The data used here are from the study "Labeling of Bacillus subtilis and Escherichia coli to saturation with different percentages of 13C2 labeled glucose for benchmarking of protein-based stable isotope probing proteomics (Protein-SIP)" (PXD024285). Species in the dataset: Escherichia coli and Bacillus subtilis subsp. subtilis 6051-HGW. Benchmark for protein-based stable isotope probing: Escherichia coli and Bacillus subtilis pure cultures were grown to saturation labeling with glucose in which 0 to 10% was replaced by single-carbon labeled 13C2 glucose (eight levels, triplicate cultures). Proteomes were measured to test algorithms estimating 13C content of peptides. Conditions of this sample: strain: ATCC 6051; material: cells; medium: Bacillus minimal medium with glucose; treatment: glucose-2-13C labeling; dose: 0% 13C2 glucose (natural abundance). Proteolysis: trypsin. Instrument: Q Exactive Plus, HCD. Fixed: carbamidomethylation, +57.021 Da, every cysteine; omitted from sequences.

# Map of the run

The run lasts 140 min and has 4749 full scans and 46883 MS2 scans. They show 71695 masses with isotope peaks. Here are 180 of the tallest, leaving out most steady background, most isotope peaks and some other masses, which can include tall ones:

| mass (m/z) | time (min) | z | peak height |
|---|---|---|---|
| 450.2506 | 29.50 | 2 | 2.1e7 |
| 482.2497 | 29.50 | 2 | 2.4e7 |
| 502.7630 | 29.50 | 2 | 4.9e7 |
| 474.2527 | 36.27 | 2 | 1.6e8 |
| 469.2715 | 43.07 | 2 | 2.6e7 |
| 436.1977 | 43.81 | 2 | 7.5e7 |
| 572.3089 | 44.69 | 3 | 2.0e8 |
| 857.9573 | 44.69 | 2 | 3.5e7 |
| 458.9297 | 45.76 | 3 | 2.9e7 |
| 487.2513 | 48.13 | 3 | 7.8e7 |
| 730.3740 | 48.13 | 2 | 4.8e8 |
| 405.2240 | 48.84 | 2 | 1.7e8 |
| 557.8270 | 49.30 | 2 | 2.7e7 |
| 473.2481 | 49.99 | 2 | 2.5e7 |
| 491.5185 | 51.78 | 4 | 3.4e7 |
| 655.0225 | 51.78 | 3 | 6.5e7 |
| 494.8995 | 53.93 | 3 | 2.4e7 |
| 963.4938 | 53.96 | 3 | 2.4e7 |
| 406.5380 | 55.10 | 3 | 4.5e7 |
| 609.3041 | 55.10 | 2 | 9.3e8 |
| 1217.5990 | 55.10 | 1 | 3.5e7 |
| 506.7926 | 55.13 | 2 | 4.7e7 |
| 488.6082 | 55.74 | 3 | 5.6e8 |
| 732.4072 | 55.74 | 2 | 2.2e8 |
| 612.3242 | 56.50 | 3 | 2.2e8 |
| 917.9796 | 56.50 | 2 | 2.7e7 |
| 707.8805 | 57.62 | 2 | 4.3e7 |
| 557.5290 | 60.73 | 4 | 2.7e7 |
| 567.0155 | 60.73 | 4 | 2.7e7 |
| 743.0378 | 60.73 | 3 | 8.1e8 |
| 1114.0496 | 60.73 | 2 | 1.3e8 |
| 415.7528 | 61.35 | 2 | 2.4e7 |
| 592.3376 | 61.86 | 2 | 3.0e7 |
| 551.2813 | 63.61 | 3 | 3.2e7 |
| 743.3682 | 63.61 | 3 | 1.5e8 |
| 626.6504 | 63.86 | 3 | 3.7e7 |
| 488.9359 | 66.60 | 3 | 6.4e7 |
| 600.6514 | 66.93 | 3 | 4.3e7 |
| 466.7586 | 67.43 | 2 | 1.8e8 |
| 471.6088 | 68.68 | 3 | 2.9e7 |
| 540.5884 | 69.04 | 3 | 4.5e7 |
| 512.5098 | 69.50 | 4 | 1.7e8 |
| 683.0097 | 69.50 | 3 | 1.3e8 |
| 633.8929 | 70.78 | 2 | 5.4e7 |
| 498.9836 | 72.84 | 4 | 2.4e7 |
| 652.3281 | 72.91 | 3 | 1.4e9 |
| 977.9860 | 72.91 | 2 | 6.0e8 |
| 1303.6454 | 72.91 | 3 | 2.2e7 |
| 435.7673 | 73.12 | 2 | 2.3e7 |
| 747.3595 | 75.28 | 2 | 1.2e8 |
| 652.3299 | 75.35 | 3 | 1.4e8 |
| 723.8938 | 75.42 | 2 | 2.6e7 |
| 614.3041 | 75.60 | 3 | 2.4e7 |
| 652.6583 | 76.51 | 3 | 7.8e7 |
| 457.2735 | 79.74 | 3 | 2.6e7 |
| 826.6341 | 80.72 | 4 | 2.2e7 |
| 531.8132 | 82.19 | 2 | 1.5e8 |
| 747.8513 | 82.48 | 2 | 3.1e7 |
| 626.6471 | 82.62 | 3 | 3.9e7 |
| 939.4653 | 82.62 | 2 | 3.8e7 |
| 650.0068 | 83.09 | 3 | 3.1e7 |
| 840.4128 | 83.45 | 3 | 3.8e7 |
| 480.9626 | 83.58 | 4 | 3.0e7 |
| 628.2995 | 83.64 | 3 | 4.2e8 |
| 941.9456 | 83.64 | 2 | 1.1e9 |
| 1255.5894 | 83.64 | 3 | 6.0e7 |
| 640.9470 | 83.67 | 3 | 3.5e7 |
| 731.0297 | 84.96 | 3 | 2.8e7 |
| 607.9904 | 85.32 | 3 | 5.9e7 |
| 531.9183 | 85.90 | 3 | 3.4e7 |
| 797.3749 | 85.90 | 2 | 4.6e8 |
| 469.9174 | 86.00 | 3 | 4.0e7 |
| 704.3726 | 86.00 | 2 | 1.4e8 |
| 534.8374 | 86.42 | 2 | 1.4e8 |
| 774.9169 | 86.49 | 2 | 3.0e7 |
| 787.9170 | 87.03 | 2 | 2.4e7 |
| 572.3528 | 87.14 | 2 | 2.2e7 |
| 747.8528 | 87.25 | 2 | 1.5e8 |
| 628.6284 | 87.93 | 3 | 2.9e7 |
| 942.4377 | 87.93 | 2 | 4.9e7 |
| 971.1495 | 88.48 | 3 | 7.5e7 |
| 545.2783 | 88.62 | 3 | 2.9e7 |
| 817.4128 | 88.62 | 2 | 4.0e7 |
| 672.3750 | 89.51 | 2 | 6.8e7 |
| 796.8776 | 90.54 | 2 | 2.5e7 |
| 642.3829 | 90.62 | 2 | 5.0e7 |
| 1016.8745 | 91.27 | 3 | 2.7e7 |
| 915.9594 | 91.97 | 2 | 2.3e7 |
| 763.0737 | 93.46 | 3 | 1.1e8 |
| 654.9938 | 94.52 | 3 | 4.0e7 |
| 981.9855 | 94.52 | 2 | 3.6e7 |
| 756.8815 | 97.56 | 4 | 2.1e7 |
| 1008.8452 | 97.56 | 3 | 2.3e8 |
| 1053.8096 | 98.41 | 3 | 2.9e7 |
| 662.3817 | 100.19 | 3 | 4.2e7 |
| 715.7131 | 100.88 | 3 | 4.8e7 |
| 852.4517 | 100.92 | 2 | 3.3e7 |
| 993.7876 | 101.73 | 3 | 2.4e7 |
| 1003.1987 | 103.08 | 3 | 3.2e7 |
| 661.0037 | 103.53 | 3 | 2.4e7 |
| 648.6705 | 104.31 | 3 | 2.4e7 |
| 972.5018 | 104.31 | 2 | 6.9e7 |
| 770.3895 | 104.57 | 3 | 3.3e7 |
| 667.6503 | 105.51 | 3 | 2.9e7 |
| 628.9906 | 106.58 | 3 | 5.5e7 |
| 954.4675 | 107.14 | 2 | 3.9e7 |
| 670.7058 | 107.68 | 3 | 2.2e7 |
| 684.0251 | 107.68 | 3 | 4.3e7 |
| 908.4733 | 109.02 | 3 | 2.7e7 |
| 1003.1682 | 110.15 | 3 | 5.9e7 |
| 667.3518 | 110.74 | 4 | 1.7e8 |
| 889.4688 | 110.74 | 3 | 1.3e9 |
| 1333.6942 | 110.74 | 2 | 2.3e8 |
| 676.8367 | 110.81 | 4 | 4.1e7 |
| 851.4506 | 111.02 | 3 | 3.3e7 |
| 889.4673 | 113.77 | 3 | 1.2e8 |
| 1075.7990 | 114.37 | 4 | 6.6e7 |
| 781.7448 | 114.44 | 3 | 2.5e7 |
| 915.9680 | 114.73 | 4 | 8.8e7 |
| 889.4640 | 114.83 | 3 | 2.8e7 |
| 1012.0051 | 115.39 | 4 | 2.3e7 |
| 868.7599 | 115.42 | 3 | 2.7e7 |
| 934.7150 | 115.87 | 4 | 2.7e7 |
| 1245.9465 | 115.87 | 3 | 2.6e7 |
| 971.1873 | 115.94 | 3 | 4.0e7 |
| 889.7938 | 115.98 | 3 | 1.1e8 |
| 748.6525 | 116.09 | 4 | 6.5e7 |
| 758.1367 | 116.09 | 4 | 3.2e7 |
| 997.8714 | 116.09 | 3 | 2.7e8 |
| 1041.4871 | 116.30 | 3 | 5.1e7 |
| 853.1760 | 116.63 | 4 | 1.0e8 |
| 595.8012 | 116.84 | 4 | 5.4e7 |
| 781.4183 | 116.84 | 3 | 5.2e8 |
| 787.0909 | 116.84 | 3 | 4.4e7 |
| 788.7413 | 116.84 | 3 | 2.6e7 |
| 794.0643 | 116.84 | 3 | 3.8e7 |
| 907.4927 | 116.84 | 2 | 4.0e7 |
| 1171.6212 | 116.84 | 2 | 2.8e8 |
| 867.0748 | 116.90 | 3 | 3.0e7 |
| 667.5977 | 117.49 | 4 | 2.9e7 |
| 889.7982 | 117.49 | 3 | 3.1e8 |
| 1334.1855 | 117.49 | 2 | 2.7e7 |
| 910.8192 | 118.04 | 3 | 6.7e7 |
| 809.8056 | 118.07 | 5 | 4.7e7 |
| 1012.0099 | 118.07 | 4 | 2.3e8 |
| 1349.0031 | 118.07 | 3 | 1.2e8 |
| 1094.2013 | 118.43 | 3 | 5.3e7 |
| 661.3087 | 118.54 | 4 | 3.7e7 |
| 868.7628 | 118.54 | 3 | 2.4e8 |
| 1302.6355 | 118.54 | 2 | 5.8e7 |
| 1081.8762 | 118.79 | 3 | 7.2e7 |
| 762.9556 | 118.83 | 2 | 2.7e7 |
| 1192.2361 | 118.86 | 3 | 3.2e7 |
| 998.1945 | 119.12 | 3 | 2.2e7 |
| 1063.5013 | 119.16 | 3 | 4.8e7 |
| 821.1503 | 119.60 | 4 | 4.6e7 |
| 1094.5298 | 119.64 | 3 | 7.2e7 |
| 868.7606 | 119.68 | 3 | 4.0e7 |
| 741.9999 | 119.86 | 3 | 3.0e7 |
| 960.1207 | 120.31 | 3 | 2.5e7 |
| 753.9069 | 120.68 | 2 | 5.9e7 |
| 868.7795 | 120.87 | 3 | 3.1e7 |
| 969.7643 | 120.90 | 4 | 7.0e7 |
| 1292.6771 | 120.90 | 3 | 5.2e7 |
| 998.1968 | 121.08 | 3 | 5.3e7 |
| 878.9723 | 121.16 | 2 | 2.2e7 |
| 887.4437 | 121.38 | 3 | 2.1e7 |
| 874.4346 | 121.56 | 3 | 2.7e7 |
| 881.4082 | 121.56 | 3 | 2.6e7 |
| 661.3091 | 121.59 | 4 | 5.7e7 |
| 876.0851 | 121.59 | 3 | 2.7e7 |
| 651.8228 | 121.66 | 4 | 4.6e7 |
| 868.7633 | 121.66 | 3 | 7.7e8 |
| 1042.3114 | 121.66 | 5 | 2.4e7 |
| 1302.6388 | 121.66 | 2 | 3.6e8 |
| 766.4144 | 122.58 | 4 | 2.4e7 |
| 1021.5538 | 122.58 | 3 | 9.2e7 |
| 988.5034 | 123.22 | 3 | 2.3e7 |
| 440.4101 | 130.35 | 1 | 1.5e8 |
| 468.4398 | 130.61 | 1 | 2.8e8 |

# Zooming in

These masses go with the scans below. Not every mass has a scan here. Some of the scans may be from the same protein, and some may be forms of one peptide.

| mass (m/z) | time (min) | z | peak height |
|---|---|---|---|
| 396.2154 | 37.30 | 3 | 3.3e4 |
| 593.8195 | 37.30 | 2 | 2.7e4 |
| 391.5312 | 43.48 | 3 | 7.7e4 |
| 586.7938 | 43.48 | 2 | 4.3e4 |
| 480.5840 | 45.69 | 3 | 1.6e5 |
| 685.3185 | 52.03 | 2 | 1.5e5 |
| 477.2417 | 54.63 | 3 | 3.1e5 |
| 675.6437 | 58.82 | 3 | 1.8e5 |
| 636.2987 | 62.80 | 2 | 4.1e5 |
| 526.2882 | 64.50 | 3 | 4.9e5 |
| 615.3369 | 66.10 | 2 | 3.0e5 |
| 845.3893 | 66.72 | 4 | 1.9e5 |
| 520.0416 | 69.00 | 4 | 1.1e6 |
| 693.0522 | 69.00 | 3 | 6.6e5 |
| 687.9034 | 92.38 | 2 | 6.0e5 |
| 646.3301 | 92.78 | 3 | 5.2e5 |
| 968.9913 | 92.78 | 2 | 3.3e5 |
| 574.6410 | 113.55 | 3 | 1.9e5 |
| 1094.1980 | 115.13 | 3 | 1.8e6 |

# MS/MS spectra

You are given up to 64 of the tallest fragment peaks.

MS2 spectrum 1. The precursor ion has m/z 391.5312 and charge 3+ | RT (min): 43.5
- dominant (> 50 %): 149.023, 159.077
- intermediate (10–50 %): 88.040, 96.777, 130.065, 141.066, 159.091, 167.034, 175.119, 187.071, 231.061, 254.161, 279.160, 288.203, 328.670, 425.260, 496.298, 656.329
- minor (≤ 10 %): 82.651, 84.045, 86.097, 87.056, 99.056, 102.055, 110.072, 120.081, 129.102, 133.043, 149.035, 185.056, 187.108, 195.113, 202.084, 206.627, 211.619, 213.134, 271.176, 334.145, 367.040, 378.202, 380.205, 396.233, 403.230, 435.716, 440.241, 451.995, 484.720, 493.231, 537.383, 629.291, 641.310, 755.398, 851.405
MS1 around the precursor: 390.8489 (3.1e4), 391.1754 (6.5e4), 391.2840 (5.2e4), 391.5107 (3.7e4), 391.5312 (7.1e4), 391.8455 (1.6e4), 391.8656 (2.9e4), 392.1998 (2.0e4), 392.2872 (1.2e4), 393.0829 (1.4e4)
Fragment ions:
84.045  imm E-18
86.097  imm L/I
87.056  imm N
88.040  imm D
102.055  imm E
159.091  imm W
175.119  y1
211.619  b3-18^2
254.161  b2
271.176  y2-17
288.203  y2
403.230  y3
440.241  b3
629.291  y5-17
641.310  b5
Plausible peptides: {"RPWSNEDLR": "high"}
Source protein: Glucose-6-phosphate 1-dehydrogenase (zwf, P54547)

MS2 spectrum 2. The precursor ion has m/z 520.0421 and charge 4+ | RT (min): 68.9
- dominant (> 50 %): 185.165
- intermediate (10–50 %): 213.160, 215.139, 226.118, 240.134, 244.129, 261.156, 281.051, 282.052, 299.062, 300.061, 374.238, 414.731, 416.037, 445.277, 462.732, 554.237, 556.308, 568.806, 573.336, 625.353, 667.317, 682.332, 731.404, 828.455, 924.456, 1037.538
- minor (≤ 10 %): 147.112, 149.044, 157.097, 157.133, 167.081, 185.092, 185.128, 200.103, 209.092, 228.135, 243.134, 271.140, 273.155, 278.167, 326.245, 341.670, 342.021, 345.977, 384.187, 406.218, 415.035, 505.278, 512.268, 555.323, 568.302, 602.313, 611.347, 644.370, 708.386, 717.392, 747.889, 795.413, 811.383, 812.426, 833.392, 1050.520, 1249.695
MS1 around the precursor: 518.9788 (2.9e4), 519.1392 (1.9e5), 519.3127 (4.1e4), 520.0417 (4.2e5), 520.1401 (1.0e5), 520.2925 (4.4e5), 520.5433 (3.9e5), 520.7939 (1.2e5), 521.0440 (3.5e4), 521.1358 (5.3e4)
Fragment ions:
147.112  y1
157.097  internal-PS-28
157.133  internal-AL-28
167.081  internal-PS-18
185.092  internal-PS
185.128  internal-AL
185.165  a2
200.103  internal-AQ
213.160  b2
215.139  internal-IE-28
228.135  internal-LN
243.134  internal-IE
244.129  y2-17
261.156  y2
271.140  internal-AQA
326.245  b3
374.238  y3
384.187  internal-PSAQ
406.218  y8-17^2
414.731  y8^2
445.277  y4
554.237  internal-PFGHD
556.308  y5-17
568.806  b10^2
573.336  y5
625.353  b11^2
644.370  y6
667.317  internal-PFGHDL
708.386  b13-18^2
717.392  b13^2
731.404  y7
747.889  y14^2
828.455  y8
1249.695  b11
Plausible peptides: {"LVIEKPFGHDLPSAQALNK": "high"}
Source protein: Glucose-6-phosphate 1-dehydrogenase (zwf, P54547)

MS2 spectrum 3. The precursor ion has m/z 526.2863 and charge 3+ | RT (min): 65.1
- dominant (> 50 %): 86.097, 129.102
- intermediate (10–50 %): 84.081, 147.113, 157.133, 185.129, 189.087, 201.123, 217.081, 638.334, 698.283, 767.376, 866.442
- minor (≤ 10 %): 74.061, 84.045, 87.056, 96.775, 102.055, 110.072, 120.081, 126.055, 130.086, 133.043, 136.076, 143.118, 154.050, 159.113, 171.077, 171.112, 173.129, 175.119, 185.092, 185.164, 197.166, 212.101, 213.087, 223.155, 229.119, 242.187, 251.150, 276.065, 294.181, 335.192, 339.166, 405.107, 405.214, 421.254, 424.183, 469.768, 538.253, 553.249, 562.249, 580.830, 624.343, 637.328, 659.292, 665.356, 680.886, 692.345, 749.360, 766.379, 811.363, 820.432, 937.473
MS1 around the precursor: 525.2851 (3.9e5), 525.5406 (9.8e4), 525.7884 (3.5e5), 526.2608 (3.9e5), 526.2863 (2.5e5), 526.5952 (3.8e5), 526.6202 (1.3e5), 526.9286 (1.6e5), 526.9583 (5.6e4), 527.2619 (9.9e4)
Fragment ions:
74.061  y1^2
84.045  imm E-18
84.081  imm K-17
86.097  imm L/I
87.056  imm N
102.055  imm E
129.102  y1-18
130.086  y1-17
147.113  y1
189.087  a2
217.081  b2
335.192  y3
580.830  y10^2
624.343  y11^2
680.886  y12^2
692.345  y6
820.432  y7
Plausible peptides: {"SEISILNKDLETSK": "high"}
Source protein: FlaA locus 22.9 kDa protein (ylxF, P23454)

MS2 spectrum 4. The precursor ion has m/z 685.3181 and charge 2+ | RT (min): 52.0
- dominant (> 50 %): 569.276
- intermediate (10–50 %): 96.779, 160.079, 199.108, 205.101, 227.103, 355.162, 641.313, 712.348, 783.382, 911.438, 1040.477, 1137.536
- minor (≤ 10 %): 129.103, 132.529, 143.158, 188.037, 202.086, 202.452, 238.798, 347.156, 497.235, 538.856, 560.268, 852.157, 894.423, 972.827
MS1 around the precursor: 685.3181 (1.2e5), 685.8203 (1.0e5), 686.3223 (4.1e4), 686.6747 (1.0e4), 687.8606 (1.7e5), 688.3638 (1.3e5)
Fragment ions:
199.108  internal-TP
205.101  a2
227.103  internal-PE
355.162  internal-PEQ
497.235  internal-PEQAA
560.268  y10-18^2
569.276  y10^2
641.313  y5
712.348  y6
783.382  y7
894.423  y8-17
911.438  y8
1040.477  y9
1137.536  y10
Plausible peptides: {"MTPEQAATYTEK": "high"}
Source protein: FlaA locus 22.9 kDa protein (ylxF, P23454)

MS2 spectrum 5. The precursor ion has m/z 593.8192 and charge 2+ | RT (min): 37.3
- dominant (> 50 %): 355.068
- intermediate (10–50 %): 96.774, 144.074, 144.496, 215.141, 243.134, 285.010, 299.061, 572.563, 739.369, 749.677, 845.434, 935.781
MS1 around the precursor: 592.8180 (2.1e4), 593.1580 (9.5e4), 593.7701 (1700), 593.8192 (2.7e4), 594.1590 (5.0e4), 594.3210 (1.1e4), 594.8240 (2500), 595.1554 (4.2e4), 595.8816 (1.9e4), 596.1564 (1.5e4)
Fragment ions:
215.141  a2
243.134  b2
845.434  y7
Plausible peptides: {"ELVPETENKK": "low"}
Source protein: FlaA locus 22.9 kDa protein (ylxF, P23454), if the peptide is right

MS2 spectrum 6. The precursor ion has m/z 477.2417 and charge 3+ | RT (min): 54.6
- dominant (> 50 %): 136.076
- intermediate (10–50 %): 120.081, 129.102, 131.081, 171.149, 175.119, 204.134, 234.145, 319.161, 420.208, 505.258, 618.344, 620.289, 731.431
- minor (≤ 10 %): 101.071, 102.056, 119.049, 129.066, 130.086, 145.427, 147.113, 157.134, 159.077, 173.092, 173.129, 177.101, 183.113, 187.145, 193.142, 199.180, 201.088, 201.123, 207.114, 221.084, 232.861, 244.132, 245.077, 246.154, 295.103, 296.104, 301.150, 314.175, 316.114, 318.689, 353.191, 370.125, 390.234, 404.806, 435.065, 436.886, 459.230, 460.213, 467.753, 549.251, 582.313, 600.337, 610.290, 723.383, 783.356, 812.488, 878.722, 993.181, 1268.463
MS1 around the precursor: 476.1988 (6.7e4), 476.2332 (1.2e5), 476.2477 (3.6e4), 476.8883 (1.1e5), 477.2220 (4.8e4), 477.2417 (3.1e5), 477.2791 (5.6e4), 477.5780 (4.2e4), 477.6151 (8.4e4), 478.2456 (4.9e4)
Fragment ions: none made
Plausible peptides: unknown

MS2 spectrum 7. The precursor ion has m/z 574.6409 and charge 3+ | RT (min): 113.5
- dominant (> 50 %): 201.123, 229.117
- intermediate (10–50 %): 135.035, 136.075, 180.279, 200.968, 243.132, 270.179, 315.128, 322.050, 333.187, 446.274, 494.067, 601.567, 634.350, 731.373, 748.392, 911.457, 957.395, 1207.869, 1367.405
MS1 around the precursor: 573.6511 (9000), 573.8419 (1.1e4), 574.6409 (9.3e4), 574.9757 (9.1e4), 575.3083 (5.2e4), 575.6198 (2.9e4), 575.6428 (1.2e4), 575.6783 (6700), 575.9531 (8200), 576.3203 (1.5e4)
Fragment ions:
136.075  imm Y
201.123  a2
229.117  b2
243.132  internal-LE
270.179  internal-AVV
333.187  y3
446.274  y4
634.350  y6
731.373  y7-17
748.392  y7
911.457  y8
Plausible peptides: {"DLEAVVAIYNSTIASR": "fairly high"}
Source protein: Putative phosphinothricin acetyltransferase YwnH (ywnH, P71043)

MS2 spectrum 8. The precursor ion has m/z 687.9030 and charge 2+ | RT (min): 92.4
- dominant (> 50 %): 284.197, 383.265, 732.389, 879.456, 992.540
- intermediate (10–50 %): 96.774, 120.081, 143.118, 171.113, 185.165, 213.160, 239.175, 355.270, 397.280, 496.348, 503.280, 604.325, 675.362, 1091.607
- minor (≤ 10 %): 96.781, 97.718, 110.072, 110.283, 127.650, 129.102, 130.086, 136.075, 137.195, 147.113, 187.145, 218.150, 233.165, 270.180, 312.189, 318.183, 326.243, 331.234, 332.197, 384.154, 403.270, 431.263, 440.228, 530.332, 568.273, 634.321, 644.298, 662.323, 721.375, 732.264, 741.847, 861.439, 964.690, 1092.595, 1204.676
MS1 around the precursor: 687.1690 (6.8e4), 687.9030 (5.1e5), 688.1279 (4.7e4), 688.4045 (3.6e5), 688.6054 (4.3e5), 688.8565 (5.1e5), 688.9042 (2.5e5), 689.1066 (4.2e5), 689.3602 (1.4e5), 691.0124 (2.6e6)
Fragment ions:
120.081  imm F
129.102  y1-18
130.086  y1-17
143.118  a2
147.113  y1
171.113  b2
185.165  internal-VI-28
213.160  internal-VI
218.150  y2
284.197  b3
318.183  internal-IFG
326.243  internal-IVI
331.234  y3
355.270  a4
383.265  b4
440.228  y9^2
496.348  b5
503.280  y5
604.325  y6
675.362  y7
732.389  y8
861.439  y9-18
879.456  y9
992.540  y10
1091.607  y11
Plausible peptides: {"AVIVIFGATGDLAK": "high"}
Source protein: Glucose-6-phosphate 1-dehydrogenase (zwf, P54547)

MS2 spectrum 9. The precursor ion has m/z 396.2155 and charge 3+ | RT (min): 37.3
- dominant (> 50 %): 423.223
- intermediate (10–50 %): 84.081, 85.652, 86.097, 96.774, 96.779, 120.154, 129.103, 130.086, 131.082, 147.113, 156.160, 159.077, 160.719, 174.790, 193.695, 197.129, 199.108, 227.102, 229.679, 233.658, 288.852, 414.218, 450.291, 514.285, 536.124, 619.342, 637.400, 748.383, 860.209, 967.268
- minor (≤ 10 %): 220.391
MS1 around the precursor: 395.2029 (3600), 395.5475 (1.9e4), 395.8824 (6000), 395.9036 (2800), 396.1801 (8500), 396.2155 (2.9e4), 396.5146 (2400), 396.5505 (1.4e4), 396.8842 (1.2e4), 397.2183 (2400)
Fragment ions:
84.081  imm K-17
86.097  imm L/I
129.103  y1-18
130.086  y1-17
147.113  y1
414.218  y7-18^2
423.223  y7^2
619.342  y5
748.383  y6
Plausible peptides: {"ELVPETENKK": "fairly high"}
Source protein: FlaA locus 22.9 kDa protein (ylxF, P23454)

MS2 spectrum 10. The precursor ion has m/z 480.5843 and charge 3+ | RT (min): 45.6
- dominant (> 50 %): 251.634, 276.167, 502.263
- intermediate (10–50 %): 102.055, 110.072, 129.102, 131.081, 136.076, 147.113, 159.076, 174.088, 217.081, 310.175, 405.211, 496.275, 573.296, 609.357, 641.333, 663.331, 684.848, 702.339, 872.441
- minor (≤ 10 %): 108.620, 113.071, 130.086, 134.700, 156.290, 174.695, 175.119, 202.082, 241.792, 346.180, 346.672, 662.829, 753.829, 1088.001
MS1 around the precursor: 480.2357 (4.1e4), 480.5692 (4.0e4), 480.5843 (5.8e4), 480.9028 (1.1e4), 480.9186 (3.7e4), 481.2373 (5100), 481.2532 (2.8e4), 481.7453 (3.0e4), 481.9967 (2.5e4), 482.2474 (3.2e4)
Fragment ions:
102.055  imm E
129.102  y1-18
130.086  y1-17
131.081  a2
136.076  imm Y
147.113  y1
159.076  b2
310.175  y2
496.275  y4
609.357  y5
641.333  y11^2
684.848  y12^2
Plausible peptides: {"ASSENDKVISVYK": "high"}
Source protein: FlaA locus 22.9 kDa protein (ylxF, P23454)
Probable second peptide in the scan: NSIDHGIEAPETR [z=3] - y1 175.119, b2 202.082, y2 276.167, y3 405.211, y4 502.263, y5 573.296, y6 702.339, y8 872.441

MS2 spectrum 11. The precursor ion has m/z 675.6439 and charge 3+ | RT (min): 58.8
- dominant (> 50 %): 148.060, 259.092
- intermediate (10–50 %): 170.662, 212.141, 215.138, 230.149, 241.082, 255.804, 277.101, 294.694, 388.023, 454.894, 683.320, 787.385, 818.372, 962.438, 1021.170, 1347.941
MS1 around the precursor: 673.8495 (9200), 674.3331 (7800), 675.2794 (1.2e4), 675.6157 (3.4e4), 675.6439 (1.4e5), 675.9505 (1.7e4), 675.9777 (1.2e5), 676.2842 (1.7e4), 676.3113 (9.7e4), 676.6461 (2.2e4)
Fragment ions:
148.060  y1
212.141  b2-18
230.149  b2
259.092  y2-18
277.101  y2
818.372  b14^2
962.438  b8
Plausible peptides: {"KTPDYEEVKGEETELEE": "fairly high"}
Source protein: Uncharacterized protein YddJ (yddJ, P96647)

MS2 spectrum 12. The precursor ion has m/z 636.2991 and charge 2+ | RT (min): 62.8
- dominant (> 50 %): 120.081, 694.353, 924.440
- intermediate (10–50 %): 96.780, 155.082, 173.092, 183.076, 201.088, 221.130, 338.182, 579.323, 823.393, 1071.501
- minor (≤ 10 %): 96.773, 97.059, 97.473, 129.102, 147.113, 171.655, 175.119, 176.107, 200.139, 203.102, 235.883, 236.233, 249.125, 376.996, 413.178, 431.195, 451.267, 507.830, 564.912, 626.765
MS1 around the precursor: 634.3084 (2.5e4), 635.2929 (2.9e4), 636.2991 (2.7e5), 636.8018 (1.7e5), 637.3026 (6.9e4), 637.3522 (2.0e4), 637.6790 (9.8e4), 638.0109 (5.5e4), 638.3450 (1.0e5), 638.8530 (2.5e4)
Fragment ions:
120.081  imm F
173.092  a2
175.119  y1
183.076  b2-18
201.088  b2
221.130  internal-FT-28
249.125  internal-FT
338.182  y2
431.195  b4-18
451.267  y3
579.323  y4
694.353  y5
823.393  y6
924.440  y7
1071.501  y8
Plausible peptides: {"EAFTEDQIYR": "high"}
Source protein: Glucose-6-phosphate 1-dehydrogenase (zwf, P54547)

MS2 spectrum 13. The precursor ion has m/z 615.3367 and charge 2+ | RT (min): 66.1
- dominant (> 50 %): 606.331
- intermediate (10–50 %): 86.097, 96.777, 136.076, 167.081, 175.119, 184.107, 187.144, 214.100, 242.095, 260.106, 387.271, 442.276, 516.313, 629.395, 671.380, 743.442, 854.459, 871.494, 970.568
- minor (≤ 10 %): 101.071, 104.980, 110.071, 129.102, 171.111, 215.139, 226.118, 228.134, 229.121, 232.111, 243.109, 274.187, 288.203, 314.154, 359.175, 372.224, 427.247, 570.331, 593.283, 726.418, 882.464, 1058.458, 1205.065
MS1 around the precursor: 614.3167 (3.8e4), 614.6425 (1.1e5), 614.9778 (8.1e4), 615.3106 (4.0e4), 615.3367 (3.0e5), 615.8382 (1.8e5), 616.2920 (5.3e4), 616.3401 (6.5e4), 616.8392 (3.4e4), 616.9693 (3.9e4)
Fragment ions:
86.097  imm L/I
101.071  a1
175.119  y1
228.134  internal-VQ
232.111  a2
242.095  b2-18
243.109  internal-QN
260.106  b2
288.203  y2
359.175  b3
372.224  y6^2
387.271  y3
427.247  y7-18^2
516.313  y4
606.331  precursor-18^2
629.395  y5
726.418  y6-17
743.442  y6
871.494  y7
970.568  y8
Plausible peptides: {"QMVQNIEVIR": "high"}
Source protein: Glucose-6-phosphate 1-dehydrogenase (zwf, P54547)

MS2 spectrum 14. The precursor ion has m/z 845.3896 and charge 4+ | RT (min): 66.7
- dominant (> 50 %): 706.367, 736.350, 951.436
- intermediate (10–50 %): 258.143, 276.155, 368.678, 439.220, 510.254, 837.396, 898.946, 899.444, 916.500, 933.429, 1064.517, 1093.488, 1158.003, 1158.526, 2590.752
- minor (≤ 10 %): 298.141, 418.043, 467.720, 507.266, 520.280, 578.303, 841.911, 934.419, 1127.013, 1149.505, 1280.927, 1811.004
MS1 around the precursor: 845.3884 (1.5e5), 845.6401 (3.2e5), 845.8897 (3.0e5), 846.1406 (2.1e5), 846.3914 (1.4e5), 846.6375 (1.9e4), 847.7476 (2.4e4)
Fragment ions:
258.143  y2-18
276.155  y2
298.141  internal-PEA
368.678  y6^2
439.220  y3
467.720  y8-17^2
507.266  b6
510.254  y4
578.303  b7
706.367  b8
736.350  y6
837.396  y7
841.911  b16^2
898.946  b17^2
899.444  b17^2+i
916.500  b10
933.429  y8-18
934.419  y23^3
951.436  y8
1064.517  y9
1093.488  b20^2
1149.505  b21-17^2
1158.003  b21^2
Plausible peptides: {"LGGAAHAQPIKLDYCSNCNDELNTPEAYEK": "fairly high"}
Source protein: Glucose-6-phosphate 1-dehydrogenase (zwf, P54547)

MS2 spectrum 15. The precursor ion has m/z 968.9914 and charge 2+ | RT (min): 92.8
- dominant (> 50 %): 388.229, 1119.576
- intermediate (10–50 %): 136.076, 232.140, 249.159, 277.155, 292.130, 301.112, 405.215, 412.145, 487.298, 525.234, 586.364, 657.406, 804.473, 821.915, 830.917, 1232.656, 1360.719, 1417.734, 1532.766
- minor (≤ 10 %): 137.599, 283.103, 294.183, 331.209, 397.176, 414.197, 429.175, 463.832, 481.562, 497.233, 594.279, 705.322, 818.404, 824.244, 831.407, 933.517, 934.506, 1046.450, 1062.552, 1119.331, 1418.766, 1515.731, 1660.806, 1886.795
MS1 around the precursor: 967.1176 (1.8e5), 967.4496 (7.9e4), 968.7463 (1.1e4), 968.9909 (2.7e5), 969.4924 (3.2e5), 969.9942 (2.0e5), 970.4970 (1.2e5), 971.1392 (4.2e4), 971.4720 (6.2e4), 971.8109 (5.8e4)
Fragment ions:
136.076  imm Y
232.140  y2
249.159  a2
277.155  b2
292.130  internal-YQ
301.112  internal-QN[Deamidated]G
331.209  y3
388.229  y4
405.215  b3
414.197  internal-N[Deamidated]GQI
429.175  internal-QN[Deamidated]GQ
487.298  y5
586.364  y6
657.406  y7
705.322  b6
804.473  y8
818.404  b7
821.915  y16-18^2
830.917  y16^2
933.517  y9
1062.552  y10
1119.576  y11
1232.656  y12
1360.719  y13
1417.734  y14
1515.731  y15-17
1532.766  y15
1660.806  y16
Plausible peptides: {"LYQN[Deamidated]GQIGEEFAVVGVGR": "high"}
Source protein: Glucose-6-phosphate 1-dehydrogenase (zwf, P54547)

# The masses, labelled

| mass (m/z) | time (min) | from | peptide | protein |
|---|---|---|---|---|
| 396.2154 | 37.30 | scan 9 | ELVPETENKK | ylxF |
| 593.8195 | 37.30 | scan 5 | ELVPETENKK (uncertain) | ylxF, if the peptide is right |
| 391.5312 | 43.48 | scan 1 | RPWSNEDLR | zwf |
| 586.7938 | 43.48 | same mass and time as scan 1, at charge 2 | RPWSNEDLR | zwf |
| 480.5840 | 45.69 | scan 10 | ASSENDKVISVYK | ylxF |
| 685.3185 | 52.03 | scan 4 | MTPEQAATYTEK | ylxF |
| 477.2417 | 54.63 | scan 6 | unknown | - |
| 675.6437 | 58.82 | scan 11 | KTPDYEEVKGEETELEE | yddJ |
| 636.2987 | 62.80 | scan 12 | EAFTEDQIYR | zwf |
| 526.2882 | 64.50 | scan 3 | SEISILNKDLETSK | ylxF |
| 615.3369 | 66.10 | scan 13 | QMVQNIEVIR | zwf |
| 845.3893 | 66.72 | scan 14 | LGGAAHAQPIKLDYCSNCNDELNTPEAYEK | zwf |
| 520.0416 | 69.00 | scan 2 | LVIEKPFGHDLPSAQALNK | zwf |
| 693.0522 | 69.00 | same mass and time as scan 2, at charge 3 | LVIEKPFGHDLPSAQALNK | zwf |
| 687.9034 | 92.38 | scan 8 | AVIVIFGATGDLAK | zwf |
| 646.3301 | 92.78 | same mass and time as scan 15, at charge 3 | LYQN[Deamidated]GQIGEEFAVVGVGR | zwf |
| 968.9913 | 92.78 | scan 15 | LYQN[Deamidated]GQIGEEFAVVGVGR | zwf |
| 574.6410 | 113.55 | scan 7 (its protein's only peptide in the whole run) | DLEAVVAIYNSTIASR | ywnH (rests on one peptide) |
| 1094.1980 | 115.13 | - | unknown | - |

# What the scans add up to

- Scans 1, 2, 8, 12, 13, 14 and 15: 7 peptides of Glucose-6-phosphate 1-dehydrogenase (zwf, P54547). These scans cover residues 9-22, 32-58, 145-163, 167-176, 184-193 and 393-422 of its 489 residues.
- Scans 3, 4, 9 and 10: 4 peptides of FlaA locus 22.9 kDa protein (ylxF, P23454). These scans cover residues 56-65, 88-101, 137-149 and 187-198 of its 204 residues. Scan 5 may belong here too.